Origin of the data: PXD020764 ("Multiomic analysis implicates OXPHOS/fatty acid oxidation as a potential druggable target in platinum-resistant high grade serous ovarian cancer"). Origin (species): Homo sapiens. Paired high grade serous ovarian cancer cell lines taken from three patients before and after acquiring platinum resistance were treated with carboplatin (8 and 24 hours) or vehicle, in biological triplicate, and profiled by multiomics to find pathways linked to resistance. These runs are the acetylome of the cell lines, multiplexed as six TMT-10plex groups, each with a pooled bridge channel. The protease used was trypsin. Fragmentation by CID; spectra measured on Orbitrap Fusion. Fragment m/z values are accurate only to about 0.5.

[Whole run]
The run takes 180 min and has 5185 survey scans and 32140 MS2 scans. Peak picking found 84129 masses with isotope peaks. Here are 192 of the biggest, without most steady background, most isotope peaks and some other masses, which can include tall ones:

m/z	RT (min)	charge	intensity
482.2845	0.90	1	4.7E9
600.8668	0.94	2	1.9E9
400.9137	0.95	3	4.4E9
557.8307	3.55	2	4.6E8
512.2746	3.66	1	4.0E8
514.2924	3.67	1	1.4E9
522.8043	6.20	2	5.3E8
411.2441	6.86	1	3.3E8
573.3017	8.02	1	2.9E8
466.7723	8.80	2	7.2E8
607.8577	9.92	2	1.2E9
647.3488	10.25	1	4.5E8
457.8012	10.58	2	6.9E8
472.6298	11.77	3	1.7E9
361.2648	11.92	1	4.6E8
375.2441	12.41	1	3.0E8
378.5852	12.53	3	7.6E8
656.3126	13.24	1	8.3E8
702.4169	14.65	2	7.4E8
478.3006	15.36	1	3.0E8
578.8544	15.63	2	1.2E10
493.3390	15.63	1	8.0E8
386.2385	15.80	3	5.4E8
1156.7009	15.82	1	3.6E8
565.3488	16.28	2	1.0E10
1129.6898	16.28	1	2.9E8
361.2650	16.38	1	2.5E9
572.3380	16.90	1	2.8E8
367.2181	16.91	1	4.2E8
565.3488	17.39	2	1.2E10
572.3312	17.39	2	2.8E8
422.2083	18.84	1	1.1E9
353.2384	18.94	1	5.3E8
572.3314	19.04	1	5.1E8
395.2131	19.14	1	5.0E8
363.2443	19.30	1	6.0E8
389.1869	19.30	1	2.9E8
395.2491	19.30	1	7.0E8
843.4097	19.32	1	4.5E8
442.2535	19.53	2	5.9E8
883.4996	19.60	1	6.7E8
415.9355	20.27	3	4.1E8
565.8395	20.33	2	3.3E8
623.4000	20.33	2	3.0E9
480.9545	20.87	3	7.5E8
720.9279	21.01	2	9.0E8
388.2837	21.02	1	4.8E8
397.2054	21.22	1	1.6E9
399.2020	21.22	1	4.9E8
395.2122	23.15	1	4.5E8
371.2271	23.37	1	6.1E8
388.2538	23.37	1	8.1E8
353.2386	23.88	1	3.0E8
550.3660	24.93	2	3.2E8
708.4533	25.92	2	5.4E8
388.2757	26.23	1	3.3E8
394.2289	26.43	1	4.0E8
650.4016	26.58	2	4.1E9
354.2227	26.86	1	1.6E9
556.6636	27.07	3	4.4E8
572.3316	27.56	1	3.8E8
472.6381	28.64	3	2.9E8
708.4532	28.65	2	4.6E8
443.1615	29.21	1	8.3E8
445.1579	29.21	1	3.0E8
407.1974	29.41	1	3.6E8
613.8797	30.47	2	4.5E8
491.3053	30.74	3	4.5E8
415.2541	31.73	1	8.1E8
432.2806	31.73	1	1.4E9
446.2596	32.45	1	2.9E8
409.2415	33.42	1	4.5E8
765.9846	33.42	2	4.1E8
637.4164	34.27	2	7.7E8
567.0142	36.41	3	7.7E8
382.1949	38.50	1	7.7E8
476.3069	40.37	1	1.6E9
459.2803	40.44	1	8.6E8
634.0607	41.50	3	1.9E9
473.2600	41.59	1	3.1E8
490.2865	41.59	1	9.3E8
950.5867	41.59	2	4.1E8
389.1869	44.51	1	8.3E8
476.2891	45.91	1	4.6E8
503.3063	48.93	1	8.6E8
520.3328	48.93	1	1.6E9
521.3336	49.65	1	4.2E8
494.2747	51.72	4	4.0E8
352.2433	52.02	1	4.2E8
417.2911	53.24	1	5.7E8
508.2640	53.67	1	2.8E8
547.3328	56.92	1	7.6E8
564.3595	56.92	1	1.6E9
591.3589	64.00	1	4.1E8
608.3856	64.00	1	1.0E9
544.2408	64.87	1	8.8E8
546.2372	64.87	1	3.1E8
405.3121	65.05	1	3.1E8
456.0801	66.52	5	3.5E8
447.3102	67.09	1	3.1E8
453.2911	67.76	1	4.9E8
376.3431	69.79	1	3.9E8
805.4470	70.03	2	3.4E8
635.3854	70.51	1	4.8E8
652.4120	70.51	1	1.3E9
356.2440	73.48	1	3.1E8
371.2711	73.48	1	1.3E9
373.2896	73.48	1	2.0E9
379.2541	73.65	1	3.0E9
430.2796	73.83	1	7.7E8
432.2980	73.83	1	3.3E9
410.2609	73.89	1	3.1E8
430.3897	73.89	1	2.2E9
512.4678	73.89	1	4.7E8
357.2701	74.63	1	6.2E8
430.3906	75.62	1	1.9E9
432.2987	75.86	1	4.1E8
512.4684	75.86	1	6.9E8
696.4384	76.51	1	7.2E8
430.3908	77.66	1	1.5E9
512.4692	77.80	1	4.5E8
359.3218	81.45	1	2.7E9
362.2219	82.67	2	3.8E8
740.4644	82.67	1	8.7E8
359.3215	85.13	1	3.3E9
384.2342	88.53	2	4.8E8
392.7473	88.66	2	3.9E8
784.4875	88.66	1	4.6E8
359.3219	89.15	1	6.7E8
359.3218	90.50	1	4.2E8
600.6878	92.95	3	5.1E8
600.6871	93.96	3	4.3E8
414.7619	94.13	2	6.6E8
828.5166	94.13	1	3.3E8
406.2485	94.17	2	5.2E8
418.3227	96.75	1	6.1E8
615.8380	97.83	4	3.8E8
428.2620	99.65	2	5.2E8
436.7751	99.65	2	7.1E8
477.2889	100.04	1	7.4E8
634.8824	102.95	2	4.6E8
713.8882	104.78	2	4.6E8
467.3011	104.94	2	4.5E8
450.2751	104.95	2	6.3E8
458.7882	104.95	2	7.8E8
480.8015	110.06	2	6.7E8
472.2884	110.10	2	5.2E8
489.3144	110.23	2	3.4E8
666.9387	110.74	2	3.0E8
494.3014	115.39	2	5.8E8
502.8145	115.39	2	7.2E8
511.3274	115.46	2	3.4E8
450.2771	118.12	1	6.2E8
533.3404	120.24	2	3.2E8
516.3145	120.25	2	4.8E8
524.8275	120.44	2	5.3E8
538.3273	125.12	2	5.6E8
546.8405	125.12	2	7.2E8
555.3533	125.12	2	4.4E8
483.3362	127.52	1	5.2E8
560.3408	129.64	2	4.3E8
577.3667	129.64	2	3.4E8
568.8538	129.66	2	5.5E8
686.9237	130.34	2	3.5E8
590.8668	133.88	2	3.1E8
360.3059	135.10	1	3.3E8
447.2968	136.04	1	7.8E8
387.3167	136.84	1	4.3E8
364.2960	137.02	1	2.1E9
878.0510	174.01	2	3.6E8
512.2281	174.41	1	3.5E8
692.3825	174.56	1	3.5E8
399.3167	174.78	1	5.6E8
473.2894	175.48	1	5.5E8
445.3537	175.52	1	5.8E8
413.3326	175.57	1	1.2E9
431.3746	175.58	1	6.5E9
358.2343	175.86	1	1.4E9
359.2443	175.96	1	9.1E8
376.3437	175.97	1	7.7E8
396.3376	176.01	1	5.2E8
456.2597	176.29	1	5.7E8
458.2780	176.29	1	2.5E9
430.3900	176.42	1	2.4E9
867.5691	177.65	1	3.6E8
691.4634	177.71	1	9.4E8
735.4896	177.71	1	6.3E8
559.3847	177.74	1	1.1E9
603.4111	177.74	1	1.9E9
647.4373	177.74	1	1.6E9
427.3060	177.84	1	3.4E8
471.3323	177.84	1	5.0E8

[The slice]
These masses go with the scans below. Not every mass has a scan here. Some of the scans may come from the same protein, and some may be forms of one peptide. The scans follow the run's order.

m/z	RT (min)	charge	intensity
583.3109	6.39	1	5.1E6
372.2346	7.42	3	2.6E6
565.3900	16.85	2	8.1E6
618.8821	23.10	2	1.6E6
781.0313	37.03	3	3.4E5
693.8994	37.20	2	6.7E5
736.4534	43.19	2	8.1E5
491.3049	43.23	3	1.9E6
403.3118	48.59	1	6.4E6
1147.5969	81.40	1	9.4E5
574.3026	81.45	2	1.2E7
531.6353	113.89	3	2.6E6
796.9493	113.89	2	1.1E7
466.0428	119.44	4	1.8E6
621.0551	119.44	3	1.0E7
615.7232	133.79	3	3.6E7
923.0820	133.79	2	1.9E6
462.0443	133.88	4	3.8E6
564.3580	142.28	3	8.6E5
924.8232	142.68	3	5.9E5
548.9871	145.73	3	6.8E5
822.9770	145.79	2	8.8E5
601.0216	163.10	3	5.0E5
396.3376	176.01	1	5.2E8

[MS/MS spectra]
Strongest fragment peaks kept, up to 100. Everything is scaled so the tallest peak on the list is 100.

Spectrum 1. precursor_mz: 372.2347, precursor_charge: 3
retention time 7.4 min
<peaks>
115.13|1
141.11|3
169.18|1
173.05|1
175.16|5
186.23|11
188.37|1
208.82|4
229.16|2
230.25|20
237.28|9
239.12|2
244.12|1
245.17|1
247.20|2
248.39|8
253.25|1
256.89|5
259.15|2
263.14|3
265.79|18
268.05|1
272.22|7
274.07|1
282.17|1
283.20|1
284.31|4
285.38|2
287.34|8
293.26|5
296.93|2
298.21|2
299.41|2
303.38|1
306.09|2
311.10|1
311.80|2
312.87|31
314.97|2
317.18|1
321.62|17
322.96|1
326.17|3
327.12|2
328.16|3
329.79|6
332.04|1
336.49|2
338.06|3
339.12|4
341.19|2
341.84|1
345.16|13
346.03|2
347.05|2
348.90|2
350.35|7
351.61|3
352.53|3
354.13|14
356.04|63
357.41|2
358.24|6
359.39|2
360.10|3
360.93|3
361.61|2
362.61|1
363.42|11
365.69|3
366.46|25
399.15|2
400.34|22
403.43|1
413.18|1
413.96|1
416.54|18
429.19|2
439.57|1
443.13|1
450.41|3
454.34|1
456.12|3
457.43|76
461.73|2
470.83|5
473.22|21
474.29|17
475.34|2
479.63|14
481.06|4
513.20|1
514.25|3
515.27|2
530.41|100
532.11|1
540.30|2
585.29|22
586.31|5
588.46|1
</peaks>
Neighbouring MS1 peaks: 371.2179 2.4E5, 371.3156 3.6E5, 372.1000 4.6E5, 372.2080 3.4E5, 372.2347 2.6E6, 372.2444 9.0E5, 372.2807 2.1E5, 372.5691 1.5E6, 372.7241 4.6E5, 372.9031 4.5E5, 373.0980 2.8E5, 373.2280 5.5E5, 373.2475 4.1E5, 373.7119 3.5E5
Top hit: [TMT6plex]-WLLGIAGR
Probability: 25%
Also possible: [TMT6plex]-NLELAAVR 5%; other 70%
Fragment ions, assuming the first: 366.46 precursor-H2O+++, 416.54 y4 or b1, 237.28 y5++

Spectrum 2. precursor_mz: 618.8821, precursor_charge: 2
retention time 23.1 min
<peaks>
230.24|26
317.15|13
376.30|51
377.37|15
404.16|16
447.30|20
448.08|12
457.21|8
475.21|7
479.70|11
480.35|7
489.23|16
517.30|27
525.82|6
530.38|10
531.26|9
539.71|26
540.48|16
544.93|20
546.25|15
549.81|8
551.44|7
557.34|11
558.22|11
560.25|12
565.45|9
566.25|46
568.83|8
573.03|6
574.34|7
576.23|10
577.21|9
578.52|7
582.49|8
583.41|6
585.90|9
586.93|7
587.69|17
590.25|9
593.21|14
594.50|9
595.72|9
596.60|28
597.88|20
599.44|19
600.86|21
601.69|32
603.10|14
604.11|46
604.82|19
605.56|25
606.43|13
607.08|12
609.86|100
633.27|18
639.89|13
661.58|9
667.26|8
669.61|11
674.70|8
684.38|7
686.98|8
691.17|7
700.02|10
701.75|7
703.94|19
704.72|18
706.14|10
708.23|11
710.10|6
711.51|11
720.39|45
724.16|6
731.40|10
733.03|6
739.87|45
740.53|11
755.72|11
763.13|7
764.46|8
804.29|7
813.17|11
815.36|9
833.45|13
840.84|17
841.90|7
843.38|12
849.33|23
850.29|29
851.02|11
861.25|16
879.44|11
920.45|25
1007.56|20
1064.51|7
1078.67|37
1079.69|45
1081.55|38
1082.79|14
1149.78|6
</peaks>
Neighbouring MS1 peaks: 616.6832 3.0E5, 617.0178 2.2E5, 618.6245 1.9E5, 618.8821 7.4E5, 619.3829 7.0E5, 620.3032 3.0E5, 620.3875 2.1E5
Top hit: [TMT6plex]-SSLSSK[Acetyl]K[TMT6plex]
Probability: 99%
Fragment ions: 609.86 precursor-H2O++, 376.30 y1, 604.11 b4, 720.39 y4, 517.30 b3, 920.45 y6, 633.27 y3, 489.23 a3, 404.16 b2, 861.25 b6, 546.25 y2, 377.37 y1 13C, 317.15 b1, 833.45 y5, 843.38 b6-H2O, 691.17 b5

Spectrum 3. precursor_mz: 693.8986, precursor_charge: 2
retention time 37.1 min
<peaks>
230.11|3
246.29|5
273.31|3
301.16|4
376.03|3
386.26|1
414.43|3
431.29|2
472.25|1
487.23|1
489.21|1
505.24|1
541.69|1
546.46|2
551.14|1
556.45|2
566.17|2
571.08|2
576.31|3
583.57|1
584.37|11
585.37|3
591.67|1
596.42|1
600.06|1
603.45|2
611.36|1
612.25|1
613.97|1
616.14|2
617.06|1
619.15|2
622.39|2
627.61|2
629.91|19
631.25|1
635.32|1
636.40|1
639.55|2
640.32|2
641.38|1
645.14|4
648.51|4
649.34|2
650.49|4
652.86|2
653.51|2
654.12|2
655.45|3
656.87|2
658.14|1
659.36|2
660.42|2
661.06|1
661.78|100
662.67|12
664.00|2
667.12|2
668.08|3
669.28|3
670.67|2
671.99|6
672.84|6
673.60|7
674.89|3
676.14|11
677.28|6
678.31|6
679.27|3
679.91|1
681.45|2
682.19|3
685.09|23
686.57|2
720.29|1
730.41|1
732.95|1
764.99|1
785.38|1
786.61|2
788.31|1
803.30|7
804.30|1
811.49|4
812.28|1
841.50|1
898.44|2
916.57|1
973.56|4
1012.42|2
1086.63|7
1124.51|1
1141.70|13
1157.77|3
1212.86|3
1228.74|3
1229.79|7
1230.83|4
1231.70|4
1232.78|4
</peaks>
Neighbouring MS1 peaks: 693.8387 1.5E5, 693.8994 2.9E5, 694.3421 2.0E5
Top hit: [TMT6plex]-ALK[Acetyl]LNSNEAR
Probability: 99%
Fragment ions: 685.09 precursor-H2O++, 1141.70 b8, 584.37 b3, 1086.63 y9, 246.29 y2, 811.49 b5, 973.56 y8, 301.16 b1, 414.43 b2, 585.37 b3 13C, 576.31 y5, 273.31 a1

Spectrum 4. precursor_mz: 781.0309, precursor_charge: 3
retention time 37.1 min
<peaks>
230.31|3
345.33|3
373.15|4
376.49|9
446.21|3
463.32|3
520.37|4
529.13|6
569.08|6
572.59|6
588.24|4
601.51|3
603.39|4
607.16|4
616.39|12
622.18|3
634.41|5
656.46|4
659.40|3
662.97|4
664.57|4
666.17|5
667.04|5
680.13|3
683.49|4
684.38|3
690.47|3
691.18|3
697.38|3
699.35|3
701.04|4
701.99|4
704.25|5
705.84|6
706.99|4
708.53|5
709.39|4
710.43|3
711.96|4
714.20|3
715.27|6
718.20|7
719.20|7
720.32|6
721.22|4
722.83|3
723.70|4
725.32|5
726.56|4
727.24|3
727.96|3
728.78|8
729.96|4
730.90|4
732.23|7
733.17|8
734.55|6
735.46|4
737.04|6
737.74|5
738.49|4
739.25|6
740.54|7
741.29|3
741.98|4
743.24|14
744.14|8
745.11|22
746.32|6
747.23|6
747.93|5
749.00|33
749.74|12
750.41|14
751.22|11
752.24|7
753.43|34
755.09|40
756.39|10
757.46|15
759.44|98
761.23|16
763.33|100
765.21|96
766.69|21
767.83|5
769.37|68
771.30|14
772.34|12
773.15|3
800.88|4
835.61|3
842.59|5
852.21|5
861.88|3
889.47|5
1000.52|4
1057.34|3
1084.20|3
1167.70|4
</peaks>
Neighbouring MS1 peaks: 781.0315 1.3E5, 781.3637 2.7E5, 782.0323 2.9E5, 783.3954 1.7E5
Top hit: not identified

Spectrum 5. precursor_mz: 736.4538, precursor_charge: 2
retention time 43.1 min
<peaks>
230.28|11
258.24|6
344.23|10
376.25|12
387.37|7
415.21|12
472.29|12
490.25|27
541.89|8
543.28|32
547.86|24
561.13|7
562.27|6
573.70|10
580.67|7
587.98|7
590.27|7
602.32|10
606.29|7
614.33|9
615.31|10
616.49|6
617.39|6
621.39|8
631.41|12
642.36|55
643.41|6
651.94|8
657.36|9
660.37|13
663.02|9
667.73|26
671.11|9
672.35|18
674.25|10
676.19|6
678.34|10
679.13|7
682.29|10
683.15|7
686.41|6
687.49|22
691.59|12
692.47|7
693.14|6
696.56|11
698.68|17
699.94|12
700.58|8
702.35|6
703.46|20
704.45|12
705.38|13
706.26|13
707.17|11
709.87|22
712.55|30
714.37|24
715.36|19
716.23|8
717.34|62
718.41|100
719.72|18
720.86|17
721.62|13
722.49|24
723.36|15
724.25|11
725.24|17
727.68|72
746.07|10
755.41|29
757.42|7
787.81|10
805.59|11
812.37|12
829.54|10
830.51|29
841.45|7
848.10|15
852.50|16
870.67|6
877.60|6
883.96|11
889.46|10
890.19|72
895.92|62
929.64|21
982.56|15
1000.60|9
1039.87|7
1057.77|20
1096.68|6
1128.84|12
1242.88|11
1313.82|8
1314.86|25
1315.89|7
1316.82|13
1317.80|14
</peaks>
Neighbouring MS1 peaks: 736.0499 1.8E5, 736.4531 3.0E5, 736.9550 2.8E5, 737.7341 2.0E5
Top hit: [TMT6plex]-NAGAVIGK[Acetyl]GGK[TMT6plex]
Probability: 99%
Fragment ions: 727.68 precursor-H2O++, 717.34 y5, 642.36 b5, 543.28 b4, 755.41 b6, 830.51 y6, 490.25 y3, 929.64 y7, 1057.77 y9, 982.56 b8, 660.37 y4, 415.21 b2, 376.25 y1, 812.37 b7, 472.29 b3, 344.23 b1, 614.33 a5, 1000.60 y8, 387.37 a2, 1096.68 b10

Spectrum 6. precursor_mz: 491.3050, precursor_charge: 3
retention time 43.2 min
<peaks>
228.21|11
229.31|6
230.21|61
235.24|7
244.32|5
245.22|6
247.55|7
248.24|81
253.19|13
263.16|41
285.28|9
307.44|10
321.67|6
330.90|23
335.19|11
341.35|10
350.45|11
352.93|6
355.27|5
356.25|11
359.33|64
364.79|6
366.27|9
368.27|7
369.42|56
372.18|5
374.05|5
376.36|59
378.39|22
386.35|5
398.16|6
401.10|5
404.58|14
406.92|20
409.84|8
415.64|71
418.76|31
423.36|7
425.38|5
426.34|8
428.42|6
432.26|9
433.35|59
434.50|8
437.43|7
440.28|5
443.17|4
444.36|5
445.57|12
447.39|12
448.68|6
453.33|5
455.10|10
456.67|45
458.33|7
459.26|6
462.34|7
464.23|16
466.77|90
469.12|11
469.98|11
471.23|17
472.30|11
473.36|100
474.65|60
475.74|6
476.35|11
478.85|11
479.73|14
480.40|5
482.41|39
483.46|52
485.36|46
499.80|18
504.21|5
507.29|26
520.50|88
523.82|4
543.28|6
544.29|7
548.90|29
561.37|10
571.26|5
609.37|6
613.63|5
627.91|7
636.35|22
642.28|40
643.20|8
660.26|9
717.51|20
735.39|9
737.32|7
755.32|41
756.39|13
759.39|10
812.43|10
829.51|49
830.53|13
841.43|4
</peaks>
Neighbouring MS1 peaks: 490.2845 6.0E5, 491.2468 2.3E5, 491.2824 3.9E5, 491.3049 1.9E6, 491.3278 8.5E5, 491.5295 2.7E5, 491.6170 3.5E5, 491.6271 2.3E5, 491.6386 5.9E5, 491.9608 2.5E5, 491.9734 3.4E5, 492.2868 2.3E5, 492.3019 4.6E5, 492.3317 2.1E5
Same neutral mass as scan 5, at another charge and at about the same time. Recurring here: scan 5's b4, b5, b6, b7, y1 and y5.
Top hit: [TMT6plex]-NAGAVIGK[Acetyl]GGK[TMT6plex]
Probability: 99%
Fragment ions: 520.50 b9++, 359.33 y5++, 433.35 y2, 376.36 y1, 369.42 b6-H2O++, 485.36 precursor-H2O+++, 755.32 b6, 642.28 b5, 548.90 b10++, 330.90 y4++, 378.39 b6++, 717.51 y5, 406.92 b7++, 756.39 b6 13C, 812.43 b7, 434.50 y2 13C, 643.20 b5 13C, 543.28 b4, 444.36 a3

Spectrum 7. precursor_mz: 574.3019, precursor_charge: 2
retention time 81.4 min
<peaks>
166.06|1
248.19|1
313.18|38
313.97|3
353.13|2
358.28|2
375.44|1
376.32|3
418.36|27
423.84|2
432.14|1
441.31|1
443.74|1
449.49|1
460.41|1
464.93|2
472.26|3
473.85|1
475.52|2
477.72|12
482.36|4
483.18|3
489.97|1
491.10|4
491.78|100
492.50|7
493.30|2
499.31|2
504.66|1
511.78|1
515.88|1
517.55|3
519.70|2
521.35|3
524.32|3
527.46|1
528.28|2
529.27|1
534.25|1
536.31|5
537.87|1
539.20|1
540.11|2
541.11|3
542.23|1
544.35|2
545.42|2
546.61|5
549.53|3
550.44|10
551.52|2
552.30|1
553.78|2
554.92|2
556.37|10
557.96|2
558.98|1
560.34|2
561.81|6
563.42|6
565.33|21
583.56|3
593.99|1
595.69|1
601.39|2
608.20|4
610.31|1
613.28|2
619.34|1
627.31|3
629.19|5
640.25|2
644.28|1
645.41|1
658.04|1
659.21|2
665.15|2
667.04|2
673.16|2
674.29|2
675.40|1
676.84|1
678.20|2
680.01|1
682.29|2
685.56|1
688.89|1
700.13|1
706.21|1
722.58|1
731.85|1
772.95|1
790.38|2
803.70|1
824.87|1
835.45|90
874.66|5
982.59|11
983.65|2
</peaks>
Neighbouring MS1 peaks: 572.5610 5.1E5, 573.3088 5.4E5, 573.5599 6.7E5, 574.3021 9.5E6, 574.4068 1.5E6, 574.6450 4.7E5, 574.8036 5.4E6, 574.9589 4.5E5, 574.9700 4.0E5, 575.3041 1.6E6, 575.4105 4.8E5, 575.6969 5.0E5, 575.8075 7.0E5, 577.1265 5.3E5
Top hit: [TMT6plex]-QYSGK[Acetyl]FF
Probability: 98%
Fragment ions: 491.78 b6++, 835.45 b5, 313.18 y2, 418.36 b5++, 565.33 precursor-H2O++, 982.59 b6, 608.20 b3, 627.31 y5, 521.35 b2, 790.38 y6, 983.65 b6 13C

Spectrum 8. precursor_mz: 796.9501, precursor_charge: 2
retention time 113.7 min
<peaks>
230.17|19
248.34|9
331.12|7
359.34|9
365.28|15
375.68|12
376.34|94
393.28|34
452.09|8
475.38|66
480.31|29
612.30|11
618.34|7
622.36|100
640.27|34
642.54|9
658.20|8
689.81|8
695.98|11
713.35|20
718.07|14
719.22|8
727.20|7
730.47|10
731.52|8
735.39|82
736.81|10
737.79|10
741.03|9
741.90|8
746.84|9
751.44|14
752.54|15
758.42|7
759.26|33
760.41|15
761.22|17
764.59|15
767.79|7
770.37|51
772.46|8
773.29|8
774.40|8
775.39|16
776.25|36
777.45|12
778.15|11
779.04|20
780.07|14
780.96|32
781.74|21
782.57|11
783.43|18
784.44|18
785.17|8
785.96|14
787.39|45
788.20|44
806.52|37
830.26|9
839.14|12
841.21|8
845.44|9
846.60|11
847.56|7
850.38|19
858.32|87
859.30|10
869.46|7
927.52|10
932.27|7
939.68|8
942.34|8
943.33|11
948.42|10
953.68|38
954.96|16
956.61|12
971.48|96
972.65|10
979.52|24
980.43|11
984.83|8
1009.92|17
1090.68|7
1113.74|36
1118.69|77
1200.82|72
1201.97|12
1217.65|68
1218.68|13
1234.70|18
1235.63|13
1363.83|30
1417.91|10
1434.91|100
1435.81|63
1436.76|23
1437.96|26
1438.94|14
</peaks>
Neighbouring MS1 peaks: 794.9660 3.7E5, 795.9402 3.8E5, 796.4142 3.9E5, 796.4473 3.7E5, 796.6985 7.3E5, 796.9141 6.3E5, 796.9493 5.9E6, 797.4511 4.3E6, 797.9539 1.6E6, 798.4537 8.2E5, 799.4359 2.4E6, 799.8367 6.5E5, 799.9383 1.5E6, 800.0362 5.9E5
Top hit: [TMT6plex]-YSC[Carbamidomethyl]FALFVK[TMT6plex]
Probability: 99%
Fragment ions: 622.36 y3 or b3-H2O, 971.48 b6, 376.34 y1, 858.32 b5, 735.39 y4, 1118.69 b7, 1200.82 y8, 1217.65 b8, 475.38 y2, 787.39 b4, 953.68 y6, 806.52 y5, 1113.74 y7, 640.27 b3, 393.28 b1, 480.31 b2, 365.28 a1, 1218.68 b8 13C, 1201.97 y8 13C, 612.30 a3, 859.30 b5 13C, 972.65 b6 13C, 1090.68 a7

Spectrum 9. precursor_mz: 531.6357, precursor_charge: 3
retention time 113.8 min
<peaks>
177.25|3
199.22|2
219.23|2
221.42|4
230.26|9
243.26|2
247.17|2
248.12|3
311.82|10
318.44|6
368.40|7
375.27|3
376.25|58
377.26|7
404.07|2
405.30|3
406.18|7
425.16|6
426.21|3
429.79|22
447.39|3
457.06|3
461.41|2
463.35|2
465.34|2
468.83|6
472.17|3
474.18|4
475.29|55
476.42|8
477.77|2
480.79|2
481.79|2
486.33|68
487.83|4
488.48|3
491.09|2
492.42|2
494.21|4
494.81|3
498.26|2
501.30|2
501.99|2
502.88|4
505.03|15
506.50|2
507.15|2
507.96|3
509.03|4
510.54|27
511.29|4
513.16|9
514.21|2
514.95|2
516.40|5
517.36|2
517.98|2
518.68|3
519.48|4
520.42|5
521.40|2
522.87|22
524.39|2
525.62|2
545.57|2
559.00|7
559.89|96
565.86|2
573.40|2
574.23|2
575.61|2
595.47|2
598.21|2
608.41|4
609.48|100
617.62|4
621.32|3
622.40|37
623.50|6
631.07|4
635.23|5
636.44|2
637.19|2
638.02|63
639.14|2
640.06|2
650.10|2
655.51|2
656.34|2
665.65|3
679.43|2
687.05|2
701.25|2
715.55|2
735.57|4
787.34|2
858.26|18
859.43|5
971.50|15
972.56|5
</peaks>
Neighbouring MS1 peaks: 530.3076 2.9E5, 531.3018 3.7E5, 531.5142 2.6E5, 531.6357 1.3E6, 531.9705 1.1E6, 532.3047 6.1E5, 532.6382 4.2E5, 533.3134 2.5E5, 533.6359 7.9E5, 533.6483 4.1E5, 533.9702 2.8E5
Same neutral mass as scan 8, at another charge and at about the same time. The peaks in common include that scan's b4, b5, b6, y1, y2 and y4.
Top hit: [TMT6plex]-YSC[Carbamidomethyl]FALFVK[TMT6plex]
Probability: 99%
Fragment ions: 609.48 b8++, 559.89 b7++, 486.33 b6++, 376.25 y1, 475.29 y2, 622.40 y3, 429.79 b5++, 858.26 b5, 971.50 b6, 311.82 y3++, 476.42 y2 13C, 377.26 y1 13C, 623.50 y3 13C, 859.43 b5 13C, 972.56 b6 13C, 735.57 y4, 787.34 b4

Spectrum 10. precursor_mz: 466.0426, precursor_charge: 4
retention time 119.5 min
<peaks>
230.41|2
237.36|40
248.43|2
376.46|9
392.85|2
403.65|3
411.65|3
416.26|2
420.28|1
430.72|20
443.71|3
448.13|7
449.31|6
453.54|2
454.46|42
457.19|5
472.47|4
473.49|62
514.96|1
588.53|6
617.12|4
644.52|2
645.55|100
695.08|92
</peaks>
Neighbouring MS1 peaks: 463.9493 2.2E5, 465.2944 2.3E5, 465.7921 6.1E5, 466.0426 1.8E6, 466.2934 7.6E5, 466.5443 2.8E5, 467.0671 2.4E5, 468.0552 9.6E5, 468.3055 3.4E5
Top hit: [TMT6plex]-RGVLLM[Oxidation]LFGGVPK[TMT6plex]
Probability: 98%
Fragment ions: 645.55 b10++, 695.08 b11++, 473.49 y2, 237.36 y2++, 376.46 y1, 588.53 b8++, 617.12 b9++

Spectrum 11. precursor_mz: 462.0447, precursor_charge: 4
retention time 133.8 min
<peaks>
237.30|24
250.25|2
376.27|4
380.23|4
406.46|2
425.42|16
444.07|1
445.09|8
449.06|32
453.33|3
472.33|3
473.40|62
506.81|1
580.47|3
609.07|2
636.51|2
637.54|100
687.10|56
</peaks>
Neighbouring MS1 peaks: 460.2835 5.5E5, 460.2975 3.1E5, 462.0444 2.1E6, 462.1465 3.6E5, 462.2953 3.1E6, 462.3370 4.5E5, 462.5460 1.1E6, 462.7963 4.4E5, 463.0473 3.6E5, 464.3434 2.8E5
Relative to scan 10, this peptide measures about 15.99 Da lighter. Recurring here: scan 10's y1, y2 and y2++. Moved by the same mass, divided by the ion's charge: scan 10's b8++ to 580.47, b9++ to 609.07, b10++ to 637.54, b11++ to 687.10.
Top hit: [TMT6plex]-RGVLLMLFGGVPK[TMT6plex]
Probability: 99%
Fragment ions: 637.54 b10++, 473.40 y2, 687.10 b11++, 237.30 y2++, 425.42 b2-H2O, 376.27 y1, 580.47 b8++, 609.07 b9++

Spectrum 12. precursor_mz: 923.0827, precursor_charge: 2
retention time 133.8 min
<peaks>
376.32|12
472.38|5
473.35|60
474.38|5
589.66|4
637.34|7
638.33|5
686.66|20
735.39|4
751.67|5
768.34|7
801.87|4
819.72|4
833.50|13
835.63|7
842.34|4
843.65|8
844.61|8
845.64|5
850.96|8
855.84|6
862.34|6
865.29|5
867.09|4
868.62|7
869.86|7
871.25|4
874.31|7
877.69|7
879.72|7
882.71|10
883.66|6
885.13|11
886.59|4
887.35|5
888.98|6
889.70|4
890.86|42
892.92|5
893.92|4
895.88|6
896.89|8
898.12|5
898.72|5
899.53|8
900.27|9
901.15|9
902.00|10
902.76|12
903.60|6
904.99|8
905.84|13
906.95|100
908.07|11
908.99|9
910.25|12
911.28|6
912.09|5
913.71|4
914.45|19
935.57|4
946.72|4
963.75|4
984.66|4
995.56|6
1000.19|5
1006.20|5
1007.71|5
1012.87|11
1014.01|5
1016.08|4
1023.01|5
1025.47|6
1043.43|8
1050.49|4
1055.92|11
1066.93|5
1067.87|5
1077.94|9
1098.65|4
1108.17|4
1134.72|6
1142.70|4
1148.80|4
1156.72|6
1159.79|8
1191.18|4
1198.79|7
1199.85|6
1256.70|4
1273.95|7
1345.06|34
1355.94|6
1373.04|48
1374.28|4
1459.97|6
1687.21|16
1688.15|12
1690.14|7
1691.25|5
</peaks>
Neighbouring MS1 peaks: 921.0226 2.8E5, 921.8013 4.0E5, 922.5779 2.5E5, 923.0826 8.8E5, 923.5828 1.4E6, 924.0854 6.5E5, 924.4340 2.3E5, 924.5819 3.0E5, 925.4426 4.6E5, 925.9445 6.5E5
Top hit: [TMT6plex]-RGVLLMLFGGVPK[TMT6plex]
Probability: 99%
Fragment ions: 473.35 y2, 1373.04 b11, 1345.06 a11, 686.66 y5, 914.45 precursor-H2O++, 833.50 y6, 376.32 y1, 1012.87 b7, 882.71 b6-NH3, 1077.94 y8, 899.53 b6, 1159.79 b8, 1273.95 b10, 1355.94 b11-NH3, 883.66 b6-NH3 13C, 1459.97 y12, 474.38 y2 13C, 751.67 b5-NH3, 1014.01 b7 13C, 946.72 y7

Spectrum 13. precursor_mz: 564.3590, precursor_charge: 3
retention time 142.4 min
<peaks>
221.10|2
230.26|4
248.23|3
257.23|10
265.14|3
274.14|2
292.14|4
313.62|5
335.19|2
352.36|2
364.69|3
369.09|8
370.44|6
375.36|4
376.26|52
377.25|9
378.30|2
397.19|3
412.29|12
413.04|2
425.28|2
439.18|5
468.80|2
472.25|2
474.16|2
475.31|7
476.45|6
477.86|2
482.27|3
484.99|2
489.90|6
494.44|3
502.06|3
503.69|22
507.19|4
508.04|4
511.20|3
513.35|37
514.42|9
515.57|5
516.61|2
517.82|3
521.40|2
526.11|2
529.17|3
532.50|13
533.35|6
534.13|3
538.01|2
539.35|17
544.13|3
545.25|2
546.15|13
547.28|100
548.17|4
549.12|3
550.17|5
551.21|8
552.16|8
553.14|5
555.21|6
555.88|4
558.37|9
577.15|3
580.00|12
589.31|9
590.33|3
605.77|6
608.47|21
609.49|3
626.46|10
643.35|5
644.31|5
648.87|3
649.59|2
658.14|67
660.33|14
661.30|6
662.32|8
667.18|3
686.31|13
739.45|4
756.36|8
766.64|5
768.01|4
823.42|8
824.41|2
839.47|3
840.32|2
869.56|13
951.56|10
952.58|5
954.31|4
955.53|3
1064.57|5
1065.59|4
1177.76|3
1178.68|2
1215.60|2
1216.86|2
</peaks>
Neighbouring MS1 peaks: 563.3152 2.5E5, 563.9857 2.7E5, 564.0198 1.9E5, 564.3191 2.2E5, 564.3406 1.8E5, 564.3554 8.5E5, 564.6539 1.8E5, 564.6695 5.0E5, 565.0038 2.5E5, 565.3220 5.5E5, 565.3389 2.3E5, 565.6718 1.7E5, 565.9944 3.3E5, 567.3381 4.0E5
Top hit: [TMT6plex]-K[Acetyl]LNVPQPPVAK[TMT6plex]
Probability: 60%
Also possible: [TMT6plex]-LGLFYQLLHK[TMT6plex] at M+1 15%; other 25%
Fragment ions, assuming the first: 658.14 b10++, 376.26 y1, 513.35 b2, 546.15 y3, 412.29 b5++, 257.23 b2++, 626.46 y4-NH3, 951.56 b6, 514.42 b2 13C, 377.25 y1 13C, 558.37 precursor-H2O+++, 823.42 b5, 643.35 y4, 1064.57 y8, 952.58 b6 13C, 1065.59 y8 13C, 824.41 b5 13C

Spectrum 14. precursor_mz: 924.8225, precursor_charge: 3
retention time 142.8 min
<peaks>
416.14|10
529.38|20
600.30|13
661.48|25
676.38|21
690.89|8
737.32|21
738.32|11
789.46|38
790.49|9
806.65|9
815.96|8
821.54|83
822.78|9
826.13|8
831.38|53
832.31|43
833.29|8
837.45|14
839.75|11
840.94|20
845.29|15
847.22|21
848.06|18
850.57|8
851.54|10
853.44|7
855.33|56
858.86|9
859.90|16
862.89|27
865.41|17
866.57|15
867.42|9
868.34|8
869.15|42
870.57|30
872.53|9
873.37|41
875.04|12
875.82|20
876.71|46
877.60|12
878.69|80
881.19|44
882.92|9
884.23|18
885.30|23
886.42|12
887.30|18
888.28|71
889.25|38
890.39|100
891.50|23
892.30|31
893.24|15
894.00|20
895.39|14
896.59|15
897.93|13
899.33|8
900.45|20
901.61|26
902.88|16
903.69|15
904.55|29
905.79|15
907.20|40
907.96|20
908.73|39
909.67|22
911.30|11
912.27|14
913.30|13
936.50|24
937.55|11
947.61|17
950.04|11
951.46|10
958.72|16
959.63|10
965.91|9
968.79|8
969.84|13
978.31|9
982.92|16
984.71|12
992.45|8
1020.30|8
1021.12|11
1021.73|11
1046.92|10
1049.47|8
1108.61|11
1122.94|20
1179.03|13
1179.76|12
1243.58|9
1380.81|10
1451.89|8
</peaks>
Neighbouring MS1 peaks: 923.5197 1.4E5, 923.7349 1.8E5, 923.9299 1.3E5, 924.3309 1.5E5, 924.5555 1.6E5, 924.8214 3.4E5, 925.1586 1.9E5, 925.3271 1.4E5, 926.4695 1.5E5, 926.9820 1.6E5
Top hit: [TMT6plex]-DAIFIMTSNVASDEIAQHALQLR
Probability: 90%
Fragment ions: 876.71 y16++, 789.46 b5, 936.50 y8, 676.38 b4, 737.32 y6, 529.38 y4 or b3, 1122.94 y20++ or b19++, 865.41 y7, 1179.03 y21++ or b20++, 600.30 y5, 937.55 y8 13C, 738.32 y6 13C, 1021.73 b7, 1108.61 b8, 416.14 b2 or y3, 1380.81 y12, 790.49 b5 13C, 1451.89 y13, 992.45 y18++, 690.89 y12++, 853.44 b14-H2O++

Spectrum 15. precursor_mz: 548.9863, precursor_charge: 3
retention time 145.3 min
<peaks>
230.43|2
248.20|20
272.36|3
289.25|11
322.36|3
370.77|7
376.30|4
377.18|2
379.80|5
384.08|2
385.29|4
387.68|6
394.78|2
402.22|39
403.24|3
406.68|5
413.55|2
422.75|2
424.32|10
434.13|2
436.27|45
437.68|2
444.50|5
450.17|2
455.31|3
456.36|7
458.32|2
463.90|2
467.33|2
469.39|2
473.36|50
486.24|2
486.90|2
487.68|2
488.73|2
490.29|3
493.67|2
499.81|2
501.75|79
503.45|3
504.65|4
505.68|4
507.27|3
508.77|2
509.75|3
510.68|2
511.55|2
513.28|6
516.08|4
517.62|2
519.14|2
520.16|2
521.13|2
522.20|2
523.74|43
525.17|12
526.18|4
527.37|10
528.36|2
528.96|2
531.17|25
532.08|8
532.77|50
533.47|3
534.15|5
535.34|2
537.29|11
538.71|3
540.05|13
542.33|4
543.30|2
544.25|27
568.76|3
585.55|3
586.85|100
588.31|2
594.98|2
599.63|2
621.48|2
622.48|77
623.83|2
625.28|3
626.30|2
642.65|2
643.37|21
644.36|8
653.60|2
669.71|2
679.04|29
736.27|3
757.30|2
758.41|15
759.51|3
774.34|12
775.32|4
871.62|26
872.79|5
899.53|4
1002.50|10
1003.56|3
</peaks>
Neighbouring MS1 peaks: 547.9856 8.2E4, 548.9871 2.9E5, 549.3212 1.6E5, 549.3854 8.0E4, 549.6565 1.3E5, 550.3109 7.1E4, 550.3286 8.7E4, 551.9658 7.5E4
Top hit: [TMT6plex]-LGWTALMVAAINR
Probability: 99%
Fragment ions: 586.85 b9++, 501.75 b7++, 622.48 b10++, 473.36 y4, 436.27 b6++, 402.22 y3, 679.04 b11++, 544.25 y5, 871.62 b6, 643.37 y6, 758.41 b5, 774.34 y7, 289.25 y2, 1002.50 b7, 527.37 y5-NH3, 644.36 y6 13C, 872.79 b6 13C, 775.32 y7 13C, 1003.56 b7 13C, 322.36 y6++, 403.24 y3 13C, 759.51 b5 13C, 528.36 y5-NH3 13C

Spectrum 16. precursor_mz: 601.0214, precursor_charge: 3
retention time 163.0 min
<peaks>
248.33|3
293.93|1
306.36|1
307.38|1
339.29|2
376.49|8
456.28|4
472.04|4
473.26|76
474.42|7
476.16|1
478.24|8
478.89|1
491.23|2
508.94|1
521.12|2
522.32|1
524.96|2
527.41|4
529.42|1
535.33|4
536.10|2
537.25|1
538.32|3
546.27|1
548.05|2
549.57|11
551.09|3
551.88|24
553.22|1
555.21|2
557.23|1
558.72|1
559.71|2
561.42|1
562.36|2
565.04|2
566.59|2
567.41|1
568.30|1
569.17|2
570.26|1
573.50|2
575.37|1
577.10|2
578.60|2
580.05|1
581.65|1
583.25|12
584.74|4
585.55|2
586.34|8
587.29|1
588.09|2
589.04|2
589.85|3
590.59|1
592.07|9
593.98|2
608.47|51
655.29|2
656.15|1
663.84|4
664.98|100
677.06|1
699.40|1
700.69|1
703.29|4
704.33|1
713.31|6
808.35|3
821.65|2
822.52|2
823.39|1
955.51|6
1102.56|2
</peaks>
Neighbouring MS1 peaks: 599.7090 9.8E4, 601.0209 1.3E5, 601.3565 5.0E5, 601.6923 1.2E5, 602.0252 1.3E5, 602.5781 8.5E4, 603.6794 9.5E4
Top hit: [TMT6plex]-FM[Oxidation]NAVFFLLPK[TMT6plex]
Probability: 99%
Fragment ions: 664.98 b9++, 473.26 y2, 608.47 b8++, 551.88 b7++, 478.24 b6++, 586.34 y3, 474.42 y2 13C, 955.51 b6, 456.28 y2-NH3, 808.35 b5, 587.29 y3 13C

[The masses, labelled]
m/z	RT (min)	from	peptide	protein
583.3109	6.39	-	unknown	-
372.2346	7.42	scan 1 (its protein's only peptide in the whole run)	[TMT6plex]-WLLGIAGR (only a guess)	ABCA2, if the peptide is right (rests on one peptide)
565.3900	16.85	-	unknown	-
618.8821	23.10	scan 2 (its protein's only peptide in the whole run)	[TMT6plex]-SSLSSK[Acetyl]K[TMT6plex]	RELCH (or a close relative) (rests on one peptide)
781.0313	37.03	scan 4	unknown	-
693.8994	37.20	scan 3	[TMT6plex]-ALK[Acetyl]LNSNEAR	PRKDC
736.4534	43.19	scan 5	[TMT6plex]-NAGAVIGK[Acetyl]GGK[TMT6plex]	HNRNPK
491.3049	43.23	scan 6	[TMT6plex]-NAGAVIGK[Acetyl]GGK[TMT6plex]	HNRNPK
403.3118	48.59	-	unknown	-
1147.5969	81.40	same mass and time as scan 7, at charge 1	[TMT6plex]-QYSGK[Acetyl]FF	HNRNPK
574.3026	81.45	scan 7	[TMT6plex]-QYSGK[Acetyl]FF	HNRNPK
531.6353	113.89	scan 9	[TMT6plex]-YSC[Carbamidomethyl]FALFVK[TMT6plex]	PRKDC
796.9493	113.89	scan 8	[TMT6plex]-YSC[Carbamidomethyl]FALFVK[TMT6plex]	PRKDC
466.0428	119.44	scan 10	[TMT6plex]-RGVLLM[Oxidation]LFGGVPK[TMT6plex]	MCM6
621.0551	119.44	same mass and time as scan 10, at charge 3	[TMT6plex]-RGVLLM[Oxidation]LFGGVPK[TMT6plex]	MCM6
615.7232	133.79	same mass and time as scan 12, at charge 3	[TMT6plex]-RGVLLMLFGGVPK[TMT6plex]	MCM6
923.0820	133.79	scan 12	[TMT6plex]-RGVLLMLFGGVPK[TMT6plex]	MCM6
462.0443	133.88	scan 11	[TMT6plex]-RGVLLMLFGGVPK[TMT6plex]	MCM6
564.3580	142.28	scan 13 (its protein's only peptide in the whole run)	[TMT6plex]-K[Acetyl]LNVPQPPVAK[TMT6plex] (uncertain)	CCDC200, if the peptide is right (rests on one peptide)
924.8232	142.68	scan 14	[TMT6plex]-DAIFIMTSNVASDEIAQHALQLR	CLPB (or a close relative)
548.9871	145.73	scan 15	[TMT6plex]-LGWTALMVAAINR	CLPB (or a close relative)
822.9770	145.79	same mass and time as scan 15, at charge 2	[TMT6plex]-LGWTALMVAAINR	CLPB (or a close relative)
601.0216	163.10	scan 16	[TMT6plex]-FM[Oxidation]NAVFFLLPK[TMT6plex]	PRKDC
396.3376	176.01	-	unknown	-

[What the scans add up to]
- Scans 3, 8, 9 and 16: 3 peptides of DNA-dependent protein kinase catalytic subunit (PRKDC, P78527). These scans cover residues 701-709, 2378-2388 and 3453-3462 of its 4128 residues.
- Scans 5, 6 and 7: 2 peptides of Heterogeneous nuclear ribonucleoprotein K (HNRNPK, P61978). These scans cover residues 53-63 and 457-463 of its 463 residues.
- Scans 14 and 15: 2 peptides of Isoform 2 of Mitochondrial disaggregase (CLPB, Q9H078-2). These scans cover residues 166-178 and 458-480 of its 677 residues. Each could also come from a close relative.